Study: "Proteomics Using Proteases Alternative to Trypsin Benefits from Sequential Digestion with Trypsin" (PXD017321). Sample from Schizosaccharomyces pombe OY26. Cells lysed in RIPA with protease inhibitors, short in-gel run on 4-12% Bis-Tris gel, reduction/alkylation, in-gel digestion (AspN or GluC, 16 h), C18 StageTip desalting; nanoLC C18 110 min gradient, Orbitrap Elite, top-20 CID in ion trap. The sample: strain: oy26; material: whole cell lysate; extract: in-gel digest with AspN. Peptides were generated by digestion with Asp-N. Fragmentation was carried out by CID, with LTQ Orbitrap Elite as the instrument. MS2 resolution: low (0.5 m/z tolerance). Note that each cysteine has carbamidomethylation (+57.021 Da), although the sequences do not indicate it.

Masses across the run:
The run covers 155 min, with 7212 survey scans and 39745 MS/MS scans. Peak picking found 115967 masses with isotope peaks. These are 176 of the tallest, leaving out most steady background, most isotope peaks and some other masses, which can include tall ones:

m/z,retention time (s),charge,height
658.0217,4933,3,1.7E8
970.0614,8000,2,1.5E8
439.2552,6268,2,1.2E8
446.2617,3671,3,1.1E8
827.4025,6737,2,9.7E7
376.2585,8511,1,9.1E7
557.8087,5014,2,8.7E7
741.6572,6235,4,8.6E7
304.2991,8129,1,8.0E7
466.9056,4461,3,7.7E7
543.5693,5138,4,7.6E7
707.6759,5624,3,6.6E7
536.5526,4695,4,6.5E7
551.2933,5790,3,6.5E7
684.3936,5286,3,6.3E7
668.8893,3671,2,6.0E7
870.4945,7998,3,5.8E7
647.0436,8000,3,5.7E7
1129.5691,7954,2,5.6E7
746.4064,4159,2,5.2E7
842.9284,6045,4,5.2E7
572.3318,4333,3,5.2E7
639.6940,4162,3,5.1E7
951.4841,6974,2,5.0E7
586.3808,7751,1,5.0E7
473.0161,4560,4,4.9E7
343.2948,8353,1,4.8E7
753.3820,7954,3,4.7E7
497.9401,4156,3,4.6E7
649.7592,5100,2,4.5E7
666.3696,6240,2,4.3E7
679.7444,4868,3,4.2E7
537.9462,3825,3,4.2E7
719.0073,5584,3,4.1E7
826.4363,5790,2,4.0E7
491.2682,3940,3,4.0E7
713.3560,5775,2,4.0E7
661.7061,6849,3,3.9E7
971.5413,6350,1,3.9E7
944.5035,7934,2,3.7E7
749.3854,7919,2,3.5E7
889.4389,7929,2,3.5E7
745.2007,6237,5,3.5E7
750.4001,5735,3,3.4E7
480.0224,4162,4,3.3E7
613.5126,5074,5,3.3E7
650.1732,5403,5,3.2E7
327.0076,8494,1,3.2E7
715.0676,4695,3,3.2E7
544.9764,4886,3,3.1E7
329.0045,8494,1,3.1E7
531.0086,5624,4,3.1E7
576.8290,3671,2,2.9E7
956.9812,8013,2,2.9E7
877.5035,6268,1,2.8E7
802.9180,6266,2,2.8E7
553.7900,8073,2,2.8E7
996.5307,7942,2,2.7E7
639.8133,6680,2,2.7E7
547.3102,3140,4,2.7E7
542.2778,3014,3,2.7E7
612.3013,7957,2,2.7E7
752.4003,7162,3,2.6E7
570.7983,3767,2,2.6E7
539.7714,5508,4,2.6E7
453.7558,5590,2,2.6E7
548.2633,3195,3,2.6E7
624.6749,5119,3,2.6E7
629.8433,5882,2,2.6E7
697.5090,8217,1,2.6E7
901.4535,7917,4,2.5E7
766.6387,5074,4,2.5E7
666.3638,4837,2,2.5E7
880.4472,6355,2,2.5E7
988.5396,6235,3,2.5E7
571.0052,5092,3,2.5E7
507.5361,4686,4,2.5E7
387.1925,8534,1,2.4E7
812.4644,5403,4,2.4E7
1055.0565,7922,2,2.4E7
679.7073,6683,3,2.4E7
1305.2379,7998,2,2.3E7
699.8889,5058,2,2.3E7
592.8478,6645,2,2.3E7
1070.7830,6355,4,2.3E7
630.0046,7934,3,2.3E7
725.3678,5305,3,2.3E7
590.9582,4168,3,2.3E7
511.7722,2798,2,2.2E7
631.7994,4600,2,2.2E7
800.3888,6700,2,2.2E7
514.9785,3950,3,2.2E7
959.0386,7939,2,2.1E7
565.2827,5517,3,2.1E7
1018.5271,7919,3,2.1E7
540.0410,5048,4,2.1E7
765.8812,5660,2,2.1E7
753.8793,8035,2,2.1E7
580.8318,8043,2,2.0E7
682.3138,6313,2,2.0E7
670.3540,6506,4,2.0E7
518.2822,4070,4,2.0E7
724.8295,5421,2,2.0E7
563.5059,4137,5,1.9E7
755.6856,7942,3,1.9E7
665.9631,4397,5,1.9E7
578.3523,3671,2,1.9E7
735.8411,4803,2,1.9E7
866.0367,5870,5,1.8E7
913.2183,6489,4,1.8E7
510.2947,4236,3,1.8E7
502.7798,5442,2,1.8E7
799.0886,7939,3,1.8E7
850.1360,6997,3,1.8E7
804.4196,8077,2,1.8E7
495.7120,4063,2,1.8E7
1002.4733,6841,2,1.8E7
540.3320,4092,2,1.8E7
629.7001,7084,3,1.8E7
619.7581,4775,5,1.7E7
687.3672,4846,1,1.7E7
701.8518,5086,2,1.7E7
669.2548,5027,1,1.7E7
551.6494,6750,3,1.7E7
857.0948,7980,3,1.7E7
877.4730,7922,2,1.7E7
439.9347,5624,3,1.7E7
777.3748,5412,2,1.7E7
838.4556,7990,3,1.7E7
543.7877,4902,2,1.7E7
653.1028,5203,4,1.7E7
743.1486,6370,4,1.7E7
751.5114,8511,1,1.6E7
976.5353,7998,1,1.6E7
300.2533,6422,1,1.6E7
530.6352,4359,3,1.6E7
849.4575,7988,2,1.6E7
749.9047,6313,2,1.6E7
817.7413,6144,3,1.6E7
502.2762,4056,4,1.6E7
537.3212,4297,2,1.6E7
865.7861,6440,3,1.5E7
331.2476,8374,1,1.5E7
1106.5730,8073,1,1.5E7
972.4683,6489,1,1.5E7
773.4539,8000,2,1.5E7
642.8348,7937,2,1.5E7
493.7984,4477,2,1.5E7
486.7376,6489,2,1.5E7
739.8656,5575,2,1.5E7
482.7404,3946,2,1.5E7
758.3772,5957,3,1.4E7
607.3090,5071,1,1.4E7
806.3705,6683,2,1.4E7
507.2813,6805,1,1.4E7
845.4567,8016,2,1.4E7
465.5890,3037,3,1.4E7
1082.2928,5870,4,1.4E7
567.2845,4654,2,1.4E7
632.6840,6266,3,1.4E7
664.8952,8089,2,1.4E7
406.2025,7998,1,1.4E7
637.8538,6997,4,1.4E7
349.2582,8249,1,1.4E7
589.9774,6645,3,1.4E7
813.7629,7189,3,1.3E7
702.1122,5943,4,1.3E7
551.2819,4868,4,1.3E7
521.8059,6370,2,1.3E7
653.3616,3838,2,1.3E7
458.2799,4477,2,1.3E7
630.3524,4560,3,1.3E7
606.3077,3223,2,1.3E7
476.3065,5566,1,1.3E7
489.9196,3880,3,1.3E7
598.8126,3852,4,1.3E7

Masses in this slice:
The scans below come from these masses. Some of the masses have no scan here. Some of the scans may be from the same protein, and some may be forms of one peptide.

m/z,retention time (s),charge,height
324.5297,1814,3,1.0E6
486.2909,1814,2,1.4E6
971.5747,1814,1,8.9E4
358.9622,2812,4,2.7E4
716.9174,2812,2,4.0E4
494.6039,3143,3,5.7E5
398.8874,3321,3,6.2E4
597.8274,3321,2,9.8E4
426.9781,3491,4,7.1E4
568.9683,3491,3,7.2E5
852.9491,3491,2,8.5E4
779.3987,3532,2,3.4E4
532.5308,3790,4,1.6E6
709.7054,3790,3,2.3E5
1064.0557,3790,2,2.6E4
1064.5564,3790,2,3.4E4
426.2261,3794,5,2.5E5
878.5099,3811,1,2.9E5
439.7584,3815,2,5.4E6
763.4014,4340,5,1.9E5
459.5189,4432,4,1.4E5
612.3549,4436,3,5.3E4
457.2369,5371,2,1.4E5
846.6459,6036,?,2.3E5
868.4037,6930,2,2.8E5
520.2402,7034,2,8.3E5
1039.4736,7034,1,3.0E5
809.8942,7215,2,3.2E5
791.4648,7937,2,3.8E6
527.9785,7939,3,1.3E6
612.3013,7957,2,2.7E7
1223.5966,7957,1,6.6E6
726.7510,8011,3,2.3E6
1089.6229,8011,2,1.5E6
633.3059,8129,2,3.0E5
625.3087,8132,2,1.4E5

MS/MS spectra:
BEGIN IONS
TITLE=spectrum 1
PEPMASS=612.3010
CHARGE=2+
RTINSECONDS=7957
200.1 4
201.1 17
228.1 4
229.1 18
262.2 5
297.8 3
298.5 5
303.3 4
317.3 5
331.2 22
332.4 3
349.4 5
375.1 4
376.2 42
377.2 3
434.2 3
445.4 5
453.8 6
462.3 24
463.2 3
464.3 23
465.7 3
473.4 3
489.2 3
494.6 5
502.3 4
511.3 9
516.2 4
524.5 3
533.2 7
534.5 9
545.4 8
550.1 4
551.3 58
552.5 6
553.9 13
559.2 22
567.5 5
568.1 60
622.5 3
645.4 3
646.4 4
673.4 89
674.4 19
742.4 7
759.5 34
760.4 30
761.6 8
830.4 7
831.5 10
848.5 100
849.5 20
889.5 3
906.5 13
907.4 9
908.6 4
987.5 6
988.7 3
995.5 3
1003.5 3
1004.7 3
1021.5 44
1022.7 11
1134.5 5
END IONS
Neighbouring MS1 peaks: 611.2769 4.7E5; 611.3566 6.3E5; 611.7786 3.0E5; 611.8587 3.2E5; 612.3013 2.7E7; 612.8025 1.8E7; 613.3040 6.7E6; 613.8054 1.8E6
Putative peptide: DLFPEASFNLA (prob. 99%)
Source protein: Large ribosomal subunit protein uL16A (rpl1001, Q09127) (or a close relative)
Ion assignments: 317.3 is y3 +NLA | 464.3 is y4 +F | 551.3 is y5 +S | 622.5 is y6 +A | 848.5 is y8 +PE | 995.5 is y9 +F | 229.1 is b2 +DL | 376.2 is b3 +F | 473.4 is b4 +P | 673.4 is b6 +EA | 760.4 is b7 +S | 1021.5 is b9 +FN | 1134.5 is b10 +L | 533.2 is y5-H2O | 830.4 is y8-H2O | 831.5 is y8-NH3 | 742.4 is b7-H2O | 889.5 is b8-H2O | 1003.5 is b9-H2O | 201.1 is a2 | 645.4 is a6 | 377.2 is b3 iso1 | 552.5 is y5 iso1 | 674.4 is b6 iso1 | 761.6 is b7 iso1 | 849.5 is y8 iso1

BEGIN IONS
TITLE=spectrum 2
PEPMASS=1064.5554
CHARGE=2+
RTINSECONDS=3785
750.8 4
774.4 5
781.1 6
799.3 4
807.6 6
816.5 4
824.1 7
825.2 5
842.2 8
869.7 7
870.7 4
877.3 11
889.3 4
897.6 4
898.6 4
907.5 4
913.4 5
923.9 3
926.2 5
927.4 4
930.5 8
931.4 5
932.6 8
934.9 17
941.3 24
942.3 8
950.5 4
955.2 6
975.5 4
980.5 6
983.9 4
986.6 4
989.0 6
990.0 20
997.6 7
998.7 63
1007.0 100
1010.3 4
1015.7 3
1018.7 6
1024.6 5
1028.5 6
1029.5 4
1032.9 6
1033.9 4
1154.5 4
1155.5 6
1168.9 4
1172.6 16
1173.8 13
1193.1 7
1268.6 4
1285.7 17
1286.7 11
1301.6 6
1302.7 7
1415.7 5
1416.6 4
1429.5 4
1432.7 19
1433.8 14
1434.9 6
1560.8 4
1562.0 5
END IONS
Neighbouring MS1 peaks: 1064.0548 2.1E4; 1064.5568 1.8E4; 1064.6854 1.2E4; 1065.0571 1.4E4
Putative peptide: DGCYAKFLNKRGSLQEKL isolated at M+1 (prob. 99%)
Source protein: Large ribosomal subunit protein uL16A (rpl1001, Q09127) (or a close relative)
Ion assignments: 774.4 is y7 | 930.5 is y8 +R | 1172.6 is y10 +NK | 1285.7 is y11 +L | 1432.7 is y12 +F | 1560.8 is y13 +K | 1007.0 is y17²⁺ | 842.2 is b7 | 934.9 is b16²⁺ | 998.7 is b17²⁺ +K | 913.4 is y8-NH3 | 1154.5 is y10-H2O | 1415.7 is y12-NH3 | 931.4 is y8 iso1 | 1286.7 is y11 iso1 | 1416.6 is y12-NH3 iso1 | 1433.8 is y12 iso1

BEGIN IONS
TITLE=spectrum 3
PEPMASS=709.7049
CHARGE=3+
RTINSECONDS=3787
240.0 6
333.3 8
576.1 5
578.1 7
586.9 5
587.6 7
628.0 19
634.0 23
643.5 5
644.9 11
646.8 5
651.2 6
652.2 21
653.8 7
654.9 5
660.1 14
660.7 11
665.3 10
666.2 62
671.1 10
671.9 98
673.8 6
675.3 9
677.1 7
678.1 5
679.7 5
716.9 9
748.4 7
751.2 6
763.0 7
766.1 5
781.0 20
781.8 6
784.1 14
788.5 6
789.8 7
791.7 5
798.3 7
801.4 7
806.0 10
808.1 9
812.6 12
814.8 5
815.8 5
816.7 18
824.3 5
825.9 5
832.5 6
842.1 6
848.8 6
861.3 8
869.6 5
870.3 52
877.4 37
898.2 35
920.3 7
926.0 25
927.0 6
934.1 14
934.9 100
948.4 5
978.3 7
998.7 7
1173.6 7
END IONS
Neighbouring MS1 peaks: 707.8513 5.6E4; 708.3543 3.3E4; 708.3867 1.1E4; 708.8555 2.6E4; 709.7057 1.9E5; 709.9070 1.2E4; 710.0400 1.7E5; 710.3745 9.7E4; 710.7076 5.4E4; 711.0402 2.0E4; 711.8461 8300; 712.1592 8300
Putative peptide: DGCYAKFLNKRGSLQEKL (prob. 99%)
Source protein: Large ribosomal subunit protein uL16A (rpl1001, Q09127) (or a close relative)
Ion assignments: 586.9 is y10²⁺ | 643.5 is y11²⁺ +L | 716.9 is y12²⁺ +F | 781.0 is y13²⁺ +K | 816.7 is y14²⁺ +A | 898.2 is y15²⁺ +Y | 978.3 is y16²⁺ +C | 333.3 is b3 +DGC | 806.0 is b14²⁺ | 870.3 is b15²⁺ +Q | 934.9 is b16²⁺ +E | 998.7 is b17²⁺ +K | 666.2 is b17³⁺ | 824.3 is b7-H2O

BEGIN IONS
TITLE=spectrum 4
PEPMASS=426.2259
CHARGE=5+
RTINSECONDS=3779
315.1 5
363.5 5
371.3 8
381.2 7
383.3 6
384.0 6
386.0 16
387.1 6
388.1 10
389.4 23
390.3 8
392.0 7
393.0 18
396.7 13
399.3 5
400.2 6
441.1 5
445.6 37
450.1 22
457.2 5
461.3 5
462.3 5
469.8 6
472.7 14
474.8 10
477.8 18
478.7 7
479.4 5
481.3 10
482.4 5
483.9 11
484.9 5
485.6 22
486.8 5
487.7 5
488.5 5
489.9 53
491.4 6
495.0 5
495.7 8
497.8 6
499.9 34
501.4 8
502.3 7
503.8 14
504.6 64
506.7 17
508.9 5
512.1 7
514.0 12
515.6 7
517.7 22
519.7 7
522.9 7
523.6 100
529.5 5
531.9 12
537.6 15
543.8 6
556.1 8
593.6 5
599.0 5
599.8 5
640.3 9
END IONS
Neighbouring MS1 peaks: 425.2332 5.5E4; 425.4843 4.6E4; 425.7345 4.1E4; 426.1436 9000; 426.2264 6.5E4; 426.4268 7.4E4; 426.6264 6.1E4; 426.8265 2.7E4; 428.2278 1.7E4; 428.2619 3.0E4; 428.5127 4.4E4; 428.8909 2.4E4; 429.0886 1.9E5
Putative peptide: DGCYAKFLNKRGSLQEKL (prob. 90%)
Source protein: Large ribosomal subunit protein uL16A (rpl1001, Q09127) (or a close relative)
Ion assignments: 389.4 is y3 +EKL | 499.9 is b13³⁺ | 390.3 is y3 iso1

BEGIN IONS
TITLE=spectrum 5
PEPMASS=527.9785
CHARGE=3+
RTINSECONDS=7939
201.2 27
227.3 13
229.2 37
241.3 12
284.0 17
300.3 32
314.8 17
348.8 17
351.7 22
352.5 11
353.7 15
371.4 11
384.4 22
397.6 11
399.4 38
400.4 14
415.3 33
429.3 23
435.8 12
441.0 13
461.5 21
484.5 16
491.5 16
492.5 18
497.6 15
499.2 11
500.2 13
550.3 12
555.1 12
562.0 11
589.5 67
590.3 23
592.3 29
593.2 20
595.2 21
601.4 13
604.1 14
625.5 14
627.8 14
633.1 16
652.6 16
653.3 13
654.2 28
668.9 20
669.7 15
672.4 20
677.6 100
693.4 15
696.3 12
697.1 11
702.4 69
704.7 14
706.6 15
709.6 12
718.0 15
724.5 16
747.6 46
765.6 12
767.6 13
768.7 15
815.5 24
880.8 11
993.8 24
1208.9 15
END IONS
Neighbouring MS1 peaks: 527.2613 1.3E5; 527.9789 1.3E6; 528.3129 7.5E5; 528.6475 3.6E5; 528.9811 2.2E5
Putative peptide: DLAVLALAIIKQGEQ (prob. 99%)
Source protein: Small ribosomal subunit protein eS6A (rps601, P05752)
Ion assignments: 461.5 is y4 | 589.5 is y5 +K | 702.4 is y6 +I | 815.5 is y7 +I | 677.6 is y13²⁺ | 229.2 is b2 +DL | 300.3 is b3 +A | 399.4 is b4 +V | 348.8 is b7²⁺ +LAL | 767.6 is b8 +A | 384.4 is b8²⁺ | 880.8 is b9 +I | 441.0 is b9²⁺ | 993.8 is b10 +I | 497.6 is b10²⁺ | 625.5 is b12²⁺ +KQ | 654.2 is b13²⁺ +G | 201.2 is a2 | 400.4 is b4 iso1 | 590.3 is y5 iso1

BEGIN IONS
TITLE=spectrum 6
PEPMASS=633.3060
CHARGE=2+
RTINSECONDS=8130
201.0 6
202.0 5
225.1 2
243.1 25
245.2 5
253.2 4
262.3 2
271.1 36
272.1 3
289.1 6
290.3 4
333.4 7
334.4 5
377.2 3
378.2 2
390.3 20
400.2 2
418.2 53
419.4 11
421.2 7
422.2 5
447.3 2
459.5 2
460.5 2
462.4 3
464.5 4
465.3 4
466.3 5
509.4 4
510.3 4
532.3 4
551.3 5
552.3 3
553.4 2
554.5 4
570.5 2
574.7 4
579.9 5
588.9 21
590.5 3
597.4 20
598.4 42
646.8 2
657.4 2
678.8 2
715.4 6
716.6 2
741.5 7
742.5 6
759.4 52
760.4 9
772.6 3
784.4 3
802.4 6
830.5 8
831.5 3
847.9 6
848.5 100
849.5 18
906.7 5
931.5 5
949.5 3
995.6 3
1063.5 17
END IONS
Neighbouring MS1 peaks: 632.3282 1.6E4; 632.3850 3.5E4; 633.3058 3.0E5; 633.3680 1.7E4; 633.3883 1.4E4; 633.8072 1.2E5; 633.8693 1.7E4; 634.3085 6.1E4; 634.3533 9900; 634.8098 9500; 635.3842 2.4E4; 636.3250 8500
Against scan 1, the neutral mass is about 42.01 Da heavier. Recurring here: scan 1's y5, y8 and y9. Shifted by that mass: that scan's b2 to 271.1, b3 to 418.2, b6 to 715.4, b7 to 802.4, b9 to 1063.5.
Putative peptide: [+42.0106]-DLFPEASFNLA (prob. 85%); alternatively none of these (prob. 15%)
Source protein: Large ribosomal subunit protein uL16A (rpl1001, Q09127) (or a close relative)
Ion assignments: 551.3 is y5 | 848.5 is y8 +PEA | 995.6 is y9 +F | 271.1 is b2 +[+42.0106]-DL | 418.2 is b3 +F | 715.4 is b6 +PEA | 802.4 is b7 +S | 949.5 is b8 +F | 1063.5 is b9 +N | 447.3 is y4-NH3 | 830.5 is y8-H2O | 253.2 is b2-H2O | 400.2 is b3-H2O | 784.4 is b7-H2O | 243.1 is a2 | 390.3 is a3 | 419.4 is b3 iso1 | 552.3 is y5 iso1 | 831.5 is y8-H2O iso1 | 849.5 is y8 iso1

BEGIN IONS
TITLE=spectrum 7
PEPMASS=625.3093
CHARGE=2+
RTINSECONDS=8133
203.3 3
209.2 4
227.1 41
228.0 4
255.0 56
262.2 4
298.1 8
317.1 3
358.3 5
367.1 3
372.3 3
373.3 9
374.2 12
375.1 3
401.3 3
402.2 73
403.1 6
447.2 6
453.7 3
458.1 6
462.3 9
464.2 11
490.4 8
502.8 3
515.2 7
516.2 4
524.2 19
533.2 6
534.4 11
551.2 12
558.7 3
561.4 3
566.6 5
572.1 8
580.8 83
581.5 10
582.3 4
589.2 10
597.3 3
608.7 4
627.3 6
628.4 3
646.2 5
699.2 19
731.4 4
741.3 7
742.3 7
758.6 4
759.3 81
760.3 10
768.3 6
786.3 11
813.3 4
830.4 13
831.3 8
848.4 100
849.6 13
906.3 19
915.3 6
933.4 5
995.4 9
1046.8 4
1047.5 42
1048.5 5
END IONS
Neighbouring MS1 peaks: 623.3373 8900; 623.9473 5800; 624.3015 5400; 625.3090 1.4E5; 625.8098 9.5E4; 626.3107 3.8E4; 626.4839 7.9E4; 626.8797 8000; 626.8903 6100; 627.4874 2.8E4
Against scan 1, this peptide measures about 26.02 Da heavier. Recurring here: scan 1's y3, y4, y5, y8 and y9. Shifted by that mass: scan 1's b2 to 255.0, b3 to 402.2, b6 to 699.2, b7 to 786.3, b9 to 1047.5.
Putative peptide: [+26.0157]-DLFPEASFNLA (prob. 90%)
Source protein: Large ribosomal subunit protein uL16A (rpl1001, Q09127) (or a close relative)
Ion assignments: 317.1 is y3 +NLA | 464.2 is y4 +F | 551.2 is y5 +S | 848.4 is y8 +PEA | 995.4 is y9 +F | 255.0 is b2 +[+26.0157]-DL | 402.2 is b3 +F | 699.2 is b6 +PEA | 786.3 is b7 +S | 933.4 is b8 +F | 1047.5 is b9 +N | 447.2 is y4-NH3 | 533.2 is y5-H2O | 830.4 is y8-H2O | 768.3 is b7-H2O | 915.3 is b8-H2O | 227.1 is a2 | 374.2 is a3 | 403.1 is b3 iso1 | 849.6 is y8 iso1 | 1048.5 is b9 iso1

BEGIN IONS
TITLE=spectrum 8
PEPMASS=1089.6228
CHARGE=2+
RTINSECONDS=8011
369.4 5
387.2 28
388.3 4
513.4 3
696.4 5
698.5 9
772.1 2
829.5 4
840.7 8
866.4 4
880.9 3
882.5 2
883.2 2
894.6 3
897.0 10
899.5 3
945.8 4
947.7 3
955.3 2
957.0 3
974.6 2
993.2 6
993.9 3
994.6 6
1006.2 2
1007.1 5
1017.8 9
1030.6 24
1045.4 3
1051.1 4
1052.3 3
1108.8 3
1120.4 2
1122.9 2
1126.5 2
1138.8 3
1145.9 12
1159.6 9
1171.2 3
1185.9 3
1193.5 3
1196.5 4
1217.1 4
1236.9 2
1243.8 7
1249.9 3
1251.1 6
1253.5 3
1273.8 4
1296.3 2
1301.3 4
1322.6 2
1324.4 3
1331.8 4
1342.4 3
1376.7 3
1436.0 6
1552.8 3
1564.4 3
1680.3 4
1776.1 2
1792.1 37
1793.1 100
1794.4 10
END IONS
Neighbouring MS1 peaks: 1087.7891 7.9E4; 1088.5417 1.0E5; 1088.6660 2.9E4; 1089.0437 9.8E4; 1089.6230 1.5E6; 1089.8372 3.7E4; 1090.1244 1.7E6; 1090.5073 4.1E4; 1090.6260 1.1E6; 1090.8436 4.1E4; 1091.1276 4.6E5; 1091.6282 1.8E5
Putative peptide: DLAVLALAIIKQGEQDIPGLT (prob. 90%)
Source protein: Small ribosomal subunit protein eS6A (rps601, P05752)
Ion assignments: 387.2 is y4 | 696.4 is b7 | 1249.9 is b12 | 1436.0 is b14 +GE | 1792.1 is b17 +QDI | 897.0 is b17²⁺ | 388.3 is y4 iso1

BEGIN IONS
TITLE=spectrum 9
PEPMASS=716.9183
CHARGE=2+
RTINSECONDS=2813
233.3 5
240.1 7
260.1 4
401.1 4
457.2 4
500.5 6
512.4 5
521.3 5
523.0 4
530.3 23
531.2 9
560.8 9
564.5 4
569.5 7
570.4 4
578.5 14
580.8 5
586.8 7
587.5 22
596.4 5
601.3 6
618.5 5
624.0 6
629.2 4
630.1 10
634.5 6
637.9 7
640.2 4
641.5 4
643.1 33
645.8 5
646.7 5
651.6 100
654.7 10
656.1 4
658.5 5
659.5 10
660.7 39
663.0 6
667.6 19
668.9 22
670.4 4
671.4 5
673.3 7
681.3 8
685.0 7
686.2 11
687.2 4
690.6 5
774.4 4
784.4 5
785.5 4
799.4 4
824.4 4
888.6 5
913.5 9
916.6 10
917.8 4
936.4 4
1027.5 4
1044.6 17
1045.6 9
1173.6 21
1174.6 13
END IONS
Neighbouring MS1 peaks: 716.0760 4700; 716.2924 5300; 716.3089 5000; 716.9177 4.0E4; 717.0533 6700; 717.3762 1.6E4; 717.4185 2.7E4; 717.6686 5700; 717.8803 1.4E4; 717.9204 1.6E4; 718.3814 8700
Putative peptide: FLNKRGSLQEKL (prob. 99%)
Source protein: Large ribosomal subunit protein uL16A (rpl1001, Q09127) (or a close relative)
Ion assignments: 260.1 is y2 +KL | 774.4 is y7 | 530.3 is y9²⁺ +KR | 586.8 is y10²⁺ +N | 659.5 is b5 | 916.6 is b8 +GSL | 1044.6 is b9 +Q | 1173.6 is b10 +E | 651.6 is b11²⁺ +K | 913.5 is y8-NH3 | 641.5 is b5-H2O | 1027.5 is b9-NH3 | 233.3 is a2 | 888.6 is a8 | 917.8 is b8 iso1 | 1045.6 is b9 iso1 | 1174.6 is b10 iso1

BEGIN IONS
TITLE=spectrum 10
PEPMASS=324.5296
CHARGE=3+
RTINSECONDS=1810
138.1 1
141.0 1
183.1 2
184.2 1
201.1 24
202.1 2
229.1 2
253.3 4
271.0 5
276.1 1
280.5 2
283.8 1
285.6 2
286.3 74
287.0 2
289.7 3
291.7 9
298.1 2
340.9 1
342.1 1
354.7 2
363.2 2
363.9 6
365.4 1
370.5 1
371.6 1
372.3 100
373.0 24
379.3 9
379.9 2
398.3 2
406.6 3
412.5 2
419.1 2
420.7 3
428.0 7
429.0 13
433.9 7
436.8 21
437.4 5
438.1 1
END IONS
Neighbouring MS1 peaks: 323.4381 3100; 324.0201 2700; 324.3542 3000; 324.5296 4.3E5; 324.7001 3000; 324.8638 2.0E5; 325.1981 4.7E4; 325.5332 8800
Putative peptide: DLGRKRAGV (prob. 99%)
Source protein: Large ribosomal subunit protein uL16A (rpl1001, Q09127) (or a close relative)
Ion assignments: 372.3 is y7²⁺ | 429.0 is y8²⁺ +L | 229.1 is b2 +DL | 428.0 is b8²⁺ | 201.1 is a2

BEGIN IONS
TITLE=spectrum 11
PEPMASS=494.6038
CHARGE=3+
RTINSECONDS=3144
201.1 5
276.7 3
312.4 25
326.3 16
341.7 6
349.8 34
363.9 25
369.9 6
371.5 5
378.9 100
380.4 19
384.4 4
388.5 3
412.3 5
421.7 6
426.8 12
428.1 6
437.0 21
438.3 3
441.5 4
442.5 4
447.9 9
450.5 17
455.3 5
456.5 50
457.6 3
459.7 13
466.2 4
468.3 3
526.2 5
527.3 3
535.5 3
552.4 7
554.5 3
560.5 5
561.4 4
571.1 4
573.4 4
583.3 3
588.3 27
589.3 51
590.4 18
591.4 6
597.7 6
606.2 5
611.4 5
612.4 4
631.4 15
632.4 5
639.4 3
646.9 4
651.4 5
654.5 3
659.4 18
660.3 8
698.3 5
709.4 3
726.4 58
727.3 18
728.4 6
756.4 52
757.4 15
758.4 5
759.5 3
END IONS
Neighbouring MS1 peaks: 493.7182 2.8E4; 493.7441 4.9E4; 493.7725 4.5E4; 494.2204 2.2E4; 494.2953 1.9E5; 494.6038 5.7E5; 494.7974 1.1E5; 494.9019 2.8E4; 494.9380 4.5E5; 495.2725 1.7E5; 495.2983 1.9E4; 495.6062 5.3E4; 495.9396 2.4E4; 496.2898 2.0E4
Putative peptide: unassigned

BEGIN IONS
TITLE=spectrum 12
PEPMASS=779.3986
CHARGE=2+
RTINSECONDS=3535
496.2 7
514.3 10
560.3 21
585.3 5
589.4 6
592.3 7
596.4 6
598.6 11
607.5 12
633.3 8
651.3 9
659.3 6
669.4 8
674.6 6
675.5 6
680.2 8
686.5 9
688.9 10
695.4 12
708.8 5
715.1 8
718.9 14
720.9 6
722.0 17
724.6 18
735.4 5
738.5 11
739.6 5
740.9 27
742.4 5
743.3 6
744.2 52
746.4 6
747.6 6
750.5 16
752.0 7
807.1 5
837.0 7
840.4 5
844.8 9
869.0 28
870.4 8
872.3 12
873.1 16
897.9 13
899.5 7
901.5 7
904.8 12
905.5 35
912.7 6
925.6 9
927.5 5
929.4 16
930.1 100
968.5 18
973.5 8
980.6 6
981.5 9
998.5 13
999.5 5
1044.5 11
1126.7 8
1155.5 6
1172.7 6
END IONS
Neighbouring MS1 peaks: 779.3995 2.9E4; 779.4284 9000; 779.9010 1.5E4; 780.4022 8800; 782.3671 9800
Putative peptide: DAAKQATVNVKSYY (prob. 99%)
Source protein: Uncharacterized protein C21C3.14c (SPBC21C3.14c, Q9P7L0)
Ion assignments: 560.3 is y4 | 659.3 is y5 +V | 973.5 is y8 +TVN | 1044.5 is y9 +A | 1172.7 is y10 +Q | 722.0 is y13²⁺ +AAK | 514.3 is b5 | 585.3 is b6 +A | 899.5 is b9 +TVN | 998.5 is b10 +V | 1126.7 is b11 +K | 607.5 is b12²⁺ +S | 1155.5 is y10-NH3 | 496.2 is b5-H2O | 980.6 is b10-H2O | 981.5 is b10-NH3 | 686.5 is y12²⁺ or b7 | 999.5 is b10 iso1

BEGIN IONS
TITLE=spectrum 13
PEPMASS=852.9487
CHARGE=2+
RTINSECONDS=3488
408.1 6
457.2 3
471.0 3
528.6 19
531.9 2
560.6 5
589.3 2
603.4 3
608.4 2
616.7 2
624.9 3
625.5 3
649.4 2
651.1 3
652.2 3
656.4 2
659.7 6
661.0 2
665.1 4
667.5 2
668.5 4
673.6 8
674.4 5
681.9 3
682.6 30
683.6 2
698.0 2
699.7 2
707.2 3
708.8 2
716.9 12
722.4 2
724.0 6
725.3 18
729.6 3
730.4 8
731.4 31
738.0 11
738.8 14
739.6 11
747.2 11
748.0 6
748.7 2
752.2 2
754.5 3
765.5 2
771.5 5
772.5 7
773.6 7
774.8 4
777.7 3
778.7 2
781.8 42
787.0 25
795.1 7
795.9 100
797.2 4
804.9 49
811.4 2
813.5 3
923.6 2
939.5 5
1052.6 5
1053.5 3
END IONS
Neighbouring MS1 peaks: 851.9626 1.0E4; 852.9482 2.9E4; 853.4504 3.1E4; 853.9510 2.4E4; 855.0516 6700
Putative peptide: DEYIEKRSRGEIIP (prob. 99%)
Source protein: Large ribosomal subunit protein uL16A (rpl1001, Q09127) (or a close relative)
Ion assignments: 771.5 is y7 | 731.4 is y12²⁺ | 408.1 is b3 +DEY | 682.6 is b11²⁺ | 738.8 is b12²⁺ +I | 528.6 is y9²⁺ or y5 | 795.9 is y13²⁺ or b13²⁺

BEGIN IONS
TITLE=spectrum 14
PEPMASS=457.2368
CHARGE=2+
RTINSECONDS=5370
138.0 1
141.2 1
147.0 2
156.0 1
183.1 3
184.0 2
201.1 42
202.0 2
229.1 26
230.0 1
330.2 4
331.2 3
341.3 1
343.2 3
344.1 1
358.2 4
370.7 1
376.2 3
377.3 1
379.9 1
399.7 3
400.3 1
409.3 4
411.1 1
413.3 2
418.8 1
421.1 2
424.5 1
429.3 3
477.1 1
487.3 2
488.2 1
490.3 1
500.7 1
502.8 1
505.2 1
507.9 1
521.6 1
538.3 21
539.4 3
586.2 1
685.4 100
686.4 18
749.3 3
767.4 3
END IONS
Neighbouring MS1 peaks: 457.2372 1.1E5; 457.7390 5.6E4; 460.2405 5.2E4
Putative peptide: DLFEYVK (prob. 99%)
Source protein: Uncharacterized protein C21C3.14c (SPBC21C3.14c, Q9P7L0)
Ion assignments: 147.0 is y1 +K | 409.3 is y3 +YV | 538.3 is y4 +E | 685.4 is y5 +F | 343.2 is y5²⁺ | 399.7 is y6²⁺ +L | 229.1 is b2 +DL | 376.2 is b3 +F | 767.4 is b6 +EYV | 358.2 is b3-H2O | 749.3 is b6-H2O | 201.1 is a2 | 377.3 is b3 iso1 | 539.4 is y4 iso1 | 686.4 is y5 iso1

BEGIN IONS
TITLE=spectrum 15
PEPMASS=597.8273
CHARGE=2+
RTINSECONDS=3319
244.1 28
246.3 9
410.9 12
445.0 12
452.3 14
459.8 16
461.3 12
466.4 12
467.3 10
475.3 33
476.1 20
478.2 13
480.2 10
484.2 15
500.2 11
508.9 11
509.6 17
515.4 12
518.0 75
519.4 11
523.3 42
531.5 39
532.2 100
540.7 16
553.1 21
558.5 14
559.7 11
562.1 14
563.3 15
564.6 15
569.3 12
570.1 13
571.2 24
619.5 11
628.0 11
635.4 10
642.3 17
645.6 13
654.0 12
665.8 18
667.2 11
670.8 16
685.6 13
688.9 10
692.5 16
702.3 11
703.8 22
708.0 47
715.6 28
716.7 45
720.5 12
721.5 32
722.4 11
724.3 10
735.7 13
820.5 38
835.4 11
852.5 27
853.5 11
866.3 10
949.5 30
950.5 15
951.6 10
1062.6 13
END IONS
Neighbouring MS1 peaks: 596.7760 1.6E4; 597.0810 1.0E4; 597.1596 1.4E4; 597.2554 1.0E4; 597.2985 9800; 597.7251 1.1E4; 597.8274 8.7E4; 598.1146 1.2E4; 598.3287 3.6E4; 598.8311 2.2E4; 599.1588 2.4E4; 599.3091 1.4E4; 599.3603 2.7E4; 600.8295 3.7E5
Putative peptide: DQVHKIVEIN (prob. 99%)
Source protein: Uncharacterized protein C21C3.14c (SPBC21C3.14c, Q9P7L0)
Ion assignments: 246.3 is y2 +IN | 715.6 is y6 | 852.5 is y7 +H | 951.6 is y8 +V | 244.1 is b2 +DQ | 480.2 is b4 +VH | 721.5 is b6 +KI | 820.5 is b7 +V | 949.5 is b8 +E | 475.3 is b8²⁺ | 1062.6 is b9 +I | 452.3 is a4 | 722.4 is b6 iso1 | 853.5 is y7 iso1 | 950.5 is b8 iso1

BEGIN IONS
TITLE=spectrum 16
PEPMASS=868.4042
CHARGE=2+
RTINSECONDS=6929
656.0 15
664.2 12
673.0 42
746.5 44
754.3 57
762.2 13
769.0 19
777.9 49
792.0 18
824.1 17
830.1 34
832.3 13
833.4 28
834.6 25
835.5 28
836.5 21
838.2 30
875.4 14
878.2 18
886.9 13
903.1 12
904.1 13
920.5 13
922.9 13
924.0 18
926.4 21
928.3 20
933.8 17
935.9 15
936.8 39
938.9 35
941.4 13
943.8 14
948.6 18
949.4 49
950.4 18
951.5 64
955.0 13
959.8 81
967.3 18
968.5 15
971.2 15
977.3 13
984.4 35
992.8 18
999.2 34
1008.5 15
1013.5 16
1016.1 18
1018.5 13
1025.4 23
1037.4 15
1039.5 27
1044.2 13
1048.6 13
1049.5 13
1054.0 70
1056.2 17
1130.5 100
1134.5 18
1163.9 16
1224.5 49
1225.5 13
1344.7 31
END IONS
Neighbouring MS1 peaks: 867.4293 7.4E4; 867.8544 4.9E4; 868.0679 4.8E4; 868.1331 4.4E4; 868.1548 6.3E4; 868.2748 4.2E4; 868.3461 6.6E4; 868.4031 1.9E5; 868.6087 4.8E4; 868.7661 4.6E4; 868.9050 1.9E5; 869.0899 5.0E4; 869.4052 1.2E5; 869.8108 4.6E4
Putative peptide: DEFPLCIHLVSNEY (prob. 90%)
Source protein: Large ribosomal subunit protein uL16A (rpl1001, Q09127) (or a close relative)
Ion assignments: 1134.5 is y9 | 1344.7 is y11 +PL | 673.0 is y11²⁺ | 746.5 is y12²⁺ +F | 762.2 is b6 | 875.4 is b7 +I | 1224.5 is b10 +HLV | 777.9 is b13²⁺ +SNE | 1225.5 is b10 iso1

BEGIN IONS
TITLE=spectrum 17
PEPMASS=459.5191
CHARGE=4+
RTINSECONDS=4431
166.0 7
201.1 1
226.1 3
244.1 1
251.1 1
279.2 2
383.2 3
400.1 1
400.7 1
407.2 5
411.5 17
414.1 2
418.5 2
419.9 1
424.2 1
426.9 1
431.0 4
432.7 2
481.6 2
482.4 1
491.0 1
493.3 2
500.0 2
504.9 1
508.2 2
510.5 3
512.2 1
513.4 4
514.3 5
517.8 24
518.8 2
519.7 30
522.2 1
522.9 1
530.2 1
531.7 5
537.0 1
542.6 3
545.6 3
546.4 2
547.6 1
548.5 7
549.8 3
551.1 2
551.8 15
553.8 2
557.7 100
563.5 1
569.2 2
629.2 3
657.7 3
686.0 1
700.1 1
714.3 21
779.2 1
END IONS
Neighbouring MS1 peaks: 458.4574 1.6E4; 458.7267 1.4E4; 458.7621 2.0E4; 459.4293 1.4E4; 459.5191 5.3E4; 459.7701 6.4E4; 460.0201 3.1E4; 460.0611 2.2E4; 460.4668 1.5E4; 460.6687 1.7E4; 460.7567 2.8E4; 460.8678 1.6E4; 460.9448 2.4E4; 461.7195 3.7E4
Putative peptide: DKGILRNEKKNFLLF (prob. 95%)
Source protein: Vacuolar protein sorting-associated protein 74 (vps74, O14205)
Ion assignments: 166.0 is y1 +F | 414.1 is b4 | 557.7 is b14³⁺ | 226.1 is b2-H2O | 714.3 is b12-NH3²⁺ | 519.7 is y8²⁺ or b13³⁺ | 551.8 is b14-NH3³⁺ or b14-H2O³⁺

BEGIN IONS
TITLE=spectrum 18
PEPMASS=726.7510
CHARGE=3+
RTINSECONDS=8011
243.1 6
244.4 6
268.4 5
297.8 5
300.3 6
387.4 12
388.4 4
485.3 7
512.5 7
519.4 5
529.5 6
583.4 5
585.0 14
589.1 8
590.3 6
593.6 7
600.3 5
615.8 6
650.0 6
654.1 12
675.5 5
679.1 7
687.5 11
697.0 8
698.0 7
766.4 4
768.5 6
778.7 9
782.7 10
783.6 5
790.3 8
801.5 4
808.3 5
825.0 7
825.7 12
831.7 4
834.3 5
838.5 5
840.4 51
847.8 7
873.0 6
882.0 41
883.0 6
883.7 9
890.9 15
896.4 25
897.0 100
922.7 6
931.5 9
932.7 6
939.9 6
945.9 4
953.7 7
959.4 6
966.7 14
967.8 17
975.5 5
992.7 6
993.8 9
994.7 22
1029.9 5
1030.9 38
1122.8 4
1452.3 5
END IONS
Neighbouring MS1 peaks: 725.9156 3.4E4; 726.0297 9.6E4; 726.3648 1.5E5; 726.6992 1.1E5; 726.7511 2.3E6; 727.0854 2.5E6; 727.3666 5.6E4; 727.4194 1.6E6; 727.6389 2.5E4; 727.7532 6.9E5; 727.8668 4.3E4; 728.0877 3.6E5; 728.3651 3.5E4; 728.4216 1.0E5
Compared with scan 5, the neutral mass is about 596.32 Da heavier. Recurring here: scan 5's b3, b10 and b13²⁺.
Putative peptide: DLAVLALAIIKQGEQDIPGLT (prob. 99%)
Source protein: Small ribosomal subunit protein eS6A (rps601, P05752)
Ion assignments: 387.4 is y4 | 593.6 is y11²⁺ | 650.0 is y12²⁺ +I | 834.3 is y16²⁺ | 890.9 is y17²⁺ +L | 300.3 is b3 +DLA | 512.5 is b5 +VL | 583.4 is b6 +A | 993.8 is b10 | 654.1 is b13²⁺ +KQG | 782.7 is b15²⁺ +EQ | 840.4 is b16²⁺ +D | 896.4 is b17²⁺ +I | 966.7 is y19-H2O²⁺ | 388.4 is y4 iso1

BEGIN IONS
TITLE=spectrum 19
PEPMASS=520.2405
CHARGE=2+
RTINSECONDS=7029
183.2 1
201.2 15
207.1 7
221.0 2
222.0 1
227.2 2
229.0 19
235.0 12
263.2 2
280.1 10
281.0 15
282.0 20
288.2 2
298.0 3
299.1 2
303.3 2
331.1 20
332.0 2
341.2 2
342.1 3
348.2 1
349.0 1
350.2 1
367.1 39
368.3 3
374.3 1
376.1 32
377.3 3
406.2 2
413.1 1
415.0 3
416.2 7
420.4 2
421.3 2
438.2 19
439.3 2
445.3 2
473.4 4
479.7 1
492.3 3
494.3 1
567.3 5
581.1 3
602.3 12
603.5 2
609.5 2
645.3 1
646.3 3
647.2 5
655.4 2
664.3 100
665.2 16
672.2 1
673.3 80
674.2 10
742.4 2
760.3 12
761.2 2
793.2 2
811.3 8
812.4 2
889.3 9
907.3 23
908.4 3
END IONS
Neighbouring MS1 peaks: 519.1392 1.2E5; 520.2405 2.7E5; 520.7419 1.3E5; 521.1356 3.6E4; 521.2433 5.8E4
Compared with scan 1, this peptide measures about 184.12 Da lighter. The peaks in common include scan 1's b2, b3, b6 and b7. Moved by the same mass: scan 1's y4 to 280.1 (y2 here), y5 to 367.1 (y3 here), y6 to 438.2 (y4 here), y8 to 664.3 (y6 here), y9 to 811.3 (y7 here).
Putative peptide: DLFPEASFN (prob. 99%)
Source protein: Large ribosomal subunit protein uL16A (rpl1001, Q09127) (or a close relative)
Ion assignments: 280.1 is y2 +FN | 367.1 is y3 +S | 438.2 is y4 +A | 567.3 is y5 +E | 664.3 is y6 +P | 811.3 is y7 +F | 229.0 is b2 +DL | 376.1 is b3 +F | 602.3 is b5 +PE | 673.3 is b6 +A | 760.3 is b7 +S | 907.3 is b8 +F | 646.3 is y6-H2O | 647.2 is y6-NH3 | 742.4 is b7-H2O | 889.3 is b8-H2O | 201.2 is a2 | 368.3 is y3 iso1 | 377.3 is b3 iso1 | 439.3 is y4 iso1 | 665.2 is y6 iso1 | 674.2 is b6 iso1 | 761.2 is b7 iso1 | 812.4 is y7 iso1 | 908.4 is b8 iso1

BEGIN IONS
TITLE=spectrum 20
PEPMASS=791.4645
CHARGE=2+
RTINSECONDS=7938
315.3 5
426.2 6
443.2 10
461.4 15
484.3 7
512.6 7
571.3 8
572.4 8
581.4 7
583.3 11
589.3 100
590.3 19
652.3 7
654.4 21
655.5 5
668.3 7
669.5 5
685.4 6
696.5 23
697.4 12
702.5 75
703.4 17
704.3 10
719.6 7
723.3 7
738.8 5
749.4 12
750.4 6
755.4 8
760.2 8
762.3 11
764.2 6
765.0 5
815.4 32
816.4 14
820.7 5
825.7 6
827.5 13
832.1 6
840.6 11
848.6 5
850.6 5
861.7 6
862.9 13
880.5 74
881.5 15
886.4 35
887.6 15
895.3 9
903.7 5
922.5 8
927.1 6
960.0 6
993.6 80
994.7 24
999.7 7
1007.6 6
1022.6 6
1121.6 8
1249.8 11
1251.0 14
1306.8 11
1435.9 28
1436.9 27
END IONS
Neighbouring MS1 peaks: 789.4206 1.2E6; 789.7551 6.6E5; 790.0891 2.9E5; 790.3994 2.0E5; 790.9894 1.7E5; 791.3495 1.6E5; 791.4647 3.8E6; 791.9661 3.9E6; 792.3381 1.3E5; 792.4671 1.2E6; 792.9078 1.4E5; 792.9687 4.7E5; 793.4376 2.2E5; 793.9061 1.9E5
The same neutral mass as scan 5, in a different charge state and at about the same time. The peaks in common include scan 5's b9, b10, y4, y5, y6 and y7.
Putative peptide: DLAVLALAIIKQGEQ (prob. 99%)
Source protein: Small ribosomal subunit protein eS6A (rps601, P05752)
Ion assignments: 461.4 is y4 | 589.3 is y5 +K | 702.5 is y6 +I | 815.4 is y7 +I | 886.4 is y8 +A | 583.3 is b6 | 696.5 is b7 +L | 880.5 is b9 +AI | 993.6 is b10 +I | 1121.6 is b11 +K | 1249.8 is b12 +Q | 1306.8 is b13 +G | 1435.9 is b14 +E | 315.3 is y3-H2O | 443.2 is y4-H2O | 571.3 is y5-H2O | 685.4 is y6-NH3 | 484.3 is a5 | 590.3 is y5 iso1 | 697.4 is b7 iso1 | 703.4 is y6 iso1 | 816.4 is y7 iso1 | 881.5 is b9 iso1 | 887.6 is y8 iso1 | 994.7 is b10 iso1 | 1436.9 is b14 iso1

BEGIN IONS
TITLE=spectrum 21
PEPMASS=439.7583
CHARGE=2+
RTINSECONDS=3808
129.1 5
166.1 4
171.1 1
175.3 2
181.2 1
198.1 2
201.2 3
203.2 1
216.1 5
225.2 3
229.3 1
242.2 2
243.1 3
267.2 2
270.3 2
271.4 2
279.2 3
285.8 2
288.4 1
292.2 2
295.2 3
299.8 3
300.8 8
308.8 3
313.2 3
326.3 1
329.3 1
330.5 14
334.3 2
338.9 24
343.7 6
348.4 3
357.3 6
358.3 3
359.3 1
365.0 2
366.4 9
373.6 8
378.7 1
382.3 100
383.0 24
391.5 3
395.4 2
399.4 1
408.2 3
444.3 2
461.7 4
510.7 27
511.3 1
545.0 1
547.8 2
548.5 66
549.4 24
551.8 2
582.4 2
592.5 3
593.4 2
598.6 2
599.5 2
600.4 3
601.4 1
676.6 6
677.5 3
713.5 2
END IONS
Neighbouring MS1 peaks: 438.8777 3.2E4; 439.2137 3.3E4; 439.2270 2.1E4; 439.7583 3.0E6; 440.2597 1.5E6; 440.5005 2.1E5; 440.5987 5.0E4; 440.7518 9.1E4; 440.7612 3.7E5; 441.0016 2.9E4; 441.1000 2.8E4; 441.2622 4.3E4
Putative peptide: DSKIRIF (prob. 99%)
Source protein: Large ribosomal subunit protein uL16A (rpl1001, Q09127) (or a close relative)
Ion assignments: 166.1 is y1 +F | 279.2 is y2 +I | 548.5 is y4 +IR | 676.6 is y5 +K | 338.9 is y5²⁺ | 382.3 is y6²⁺ +S | 600.4 is b5 | 313.2 is b3-H2O | 549.4 is y4 iso1 | 601.4 is b5 iso1 | 677.5 is y5 iso1

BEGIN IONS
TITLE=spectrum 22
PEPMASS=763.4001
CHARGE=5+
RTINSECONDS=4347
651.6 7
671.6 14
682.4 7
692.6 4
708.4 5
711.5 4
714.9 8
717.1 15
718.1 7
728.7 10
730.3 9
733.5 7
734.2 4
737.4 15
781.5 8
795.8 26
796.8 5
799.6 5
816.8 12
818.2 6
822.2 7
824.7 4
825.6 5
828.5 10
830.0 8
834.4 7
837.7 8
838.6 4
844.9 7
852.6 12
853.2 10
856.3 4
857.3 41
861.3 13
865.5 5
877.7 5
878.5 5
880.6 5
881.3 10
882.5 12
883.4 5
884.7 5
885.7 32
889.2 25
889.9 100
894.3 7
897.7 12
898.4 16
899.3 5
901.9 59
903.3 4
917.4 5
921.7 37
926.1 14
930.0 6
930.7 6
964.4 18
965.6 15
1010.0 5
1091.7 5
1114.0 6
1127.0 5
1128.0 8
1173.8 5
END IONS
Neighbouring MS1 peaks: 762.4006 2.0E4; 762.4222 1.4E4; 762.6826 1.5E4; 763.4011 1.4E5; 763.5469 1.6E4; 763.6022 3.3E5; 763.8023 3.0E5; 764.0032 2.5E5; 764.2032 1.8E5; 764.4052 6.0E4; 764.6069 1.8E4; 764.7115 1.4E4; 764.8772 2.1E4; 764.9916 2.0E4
Putative peptide: DEYIEKRSRGEIIPDGCYAKFLNKRGSLQEKL (prob. 90%)
Source protein: Large ribosomal subunit protein uL16A (rpl1001, Q09127) (or a close relative)
Ion assignments: 671.6 is y17³⁺ | 795.8 is b13²⁺ | 901.9 is b15²⁺ +PD | 881.3 is b22³⁺

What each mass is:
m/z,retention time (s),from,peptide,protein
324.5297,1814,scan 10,DLGRKRAGV,rpl1001 (or a close relative)
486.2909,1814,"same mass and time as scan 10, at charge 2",DLGRKRAGV,rpl1001 (or a close relative)
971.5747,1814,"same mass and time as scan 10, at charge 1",DLGRKRAGV,rpl1001 (or a close relative)
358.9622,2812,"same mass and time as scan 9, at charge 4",FLNKRGSLQEKL,rpl1001 (or a close relative)
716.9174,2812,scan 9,FLNKRGSLQEKL,rpl1001 (or a close relative)
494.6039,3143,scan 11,no label,-
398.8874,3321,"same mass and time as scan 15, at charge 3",DQVHKIVEIN,SPBC21C3.14c
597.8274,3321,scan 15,DQVHKIVEIN,SPBC21C3.14c
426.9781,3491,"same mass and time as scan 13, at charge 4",DEYIEKRSRGEIIP,rpl1001 (or a close relative)
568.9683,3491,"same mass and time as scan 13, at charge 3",DEYIEKRSRGEIIP,rpl1001 (or a close relative)
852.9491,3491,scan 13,DEYIEKRSRGEIIP,rpl1001 (or a close relative)
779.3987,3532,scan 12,DAAKQATVNVKSYY,SPBC21C3.14c
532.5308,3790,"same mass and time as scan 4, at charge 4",DGCYAKFLNKRGSLQEKL,rpl1001 (or a close relative)
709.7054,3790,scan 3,DGCYAKFLNKRGSLQEKL,rpl1001 (or a close relative)
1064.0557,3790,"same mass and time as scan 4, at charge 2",DGCYAKFLNKRGSLQEKL,rpl1001 (or a close relative)
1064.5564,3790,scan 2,DGCYAKFLNKRGSLQEKL isolated at M+1,rpl1001 (or a close relative)
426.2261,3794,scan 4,DGCYAKFLNKRGSLQEKL,rpl1001 (or a close relative)
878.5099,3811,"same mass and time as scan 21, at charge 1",DSKIRIF,rpl1001 (or a close relative)
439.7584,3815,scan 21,DSKIRIF,rpl1001 (or a close relative)
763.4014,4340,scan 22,DEYIEKRSRGEIIPDGCYAKFLNKRGSLQEKL,rpl1001 (or a close relative)
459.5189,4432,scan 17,DKGILRNEKKNFLLF,vps74
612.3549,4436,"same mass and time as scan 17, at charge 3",DKGILRNEKKNFLLF,vps74
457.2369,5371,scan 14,DLFEYVK,SPBC21C3.14c
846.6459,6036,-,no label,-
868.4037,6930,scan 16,DEFPLCIHLVSNEY,rpl1001 (or a close relative)
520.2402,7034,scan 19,DLFPEASFN,rpl1001 (or a close relative)
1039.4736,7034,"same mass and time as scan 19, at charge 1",DLFPEASFN,rpl1001 (or a close relative)
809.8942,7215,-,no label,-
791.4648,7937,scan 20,DLAVLALAIIKQGEQ,rps601
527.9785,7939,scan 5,DLAVLALAIIKQGEQ,rps601
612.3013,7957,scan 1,DLFPEASFNLA,rpl1001 (or a close relative)
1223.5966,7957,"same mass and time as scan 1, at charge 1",DLFPEASFNLA,rpl1001 (or a close relative)
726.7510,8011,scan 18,DLAVLALAIIKQGEQDIPGLT,rps601
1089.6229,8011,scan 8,DLAVLALAIIKQGEQDIPGLT,rps601
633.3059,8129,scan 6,[+42.0106]-DLFPEASFNLA,rpl1001 (or a close relative)
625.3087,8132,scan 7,[+26.0157]-DLFPEASFNLA,rpl1001 (or a close relative)

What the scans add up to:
- Scans 1, 2, 3, 4, 6, 7, 9, 10, 13, 16, 19, 21 and 22: 9 peptides of Large ribosomal subunit protein uL16A (rpl1001, Q09127). These scans cover residues 28-57 and 179-221 of its 221 residues. Each could also come from a close relative.
- Scans 5, 8, 18 and 20: 2 peptides of Small ribosomal subunit protein eS6A (rps601, P05752). These scans cover residues 105-125 of its 239 residues.
- Scans 12, 14 and 15: 3 peptides of Uncharacterized protein C21C3.14c (SPBC21C3.14c, Q9P7L0). These scans cover residues 70-83, 396-402 and 541-550 of its 841 residues.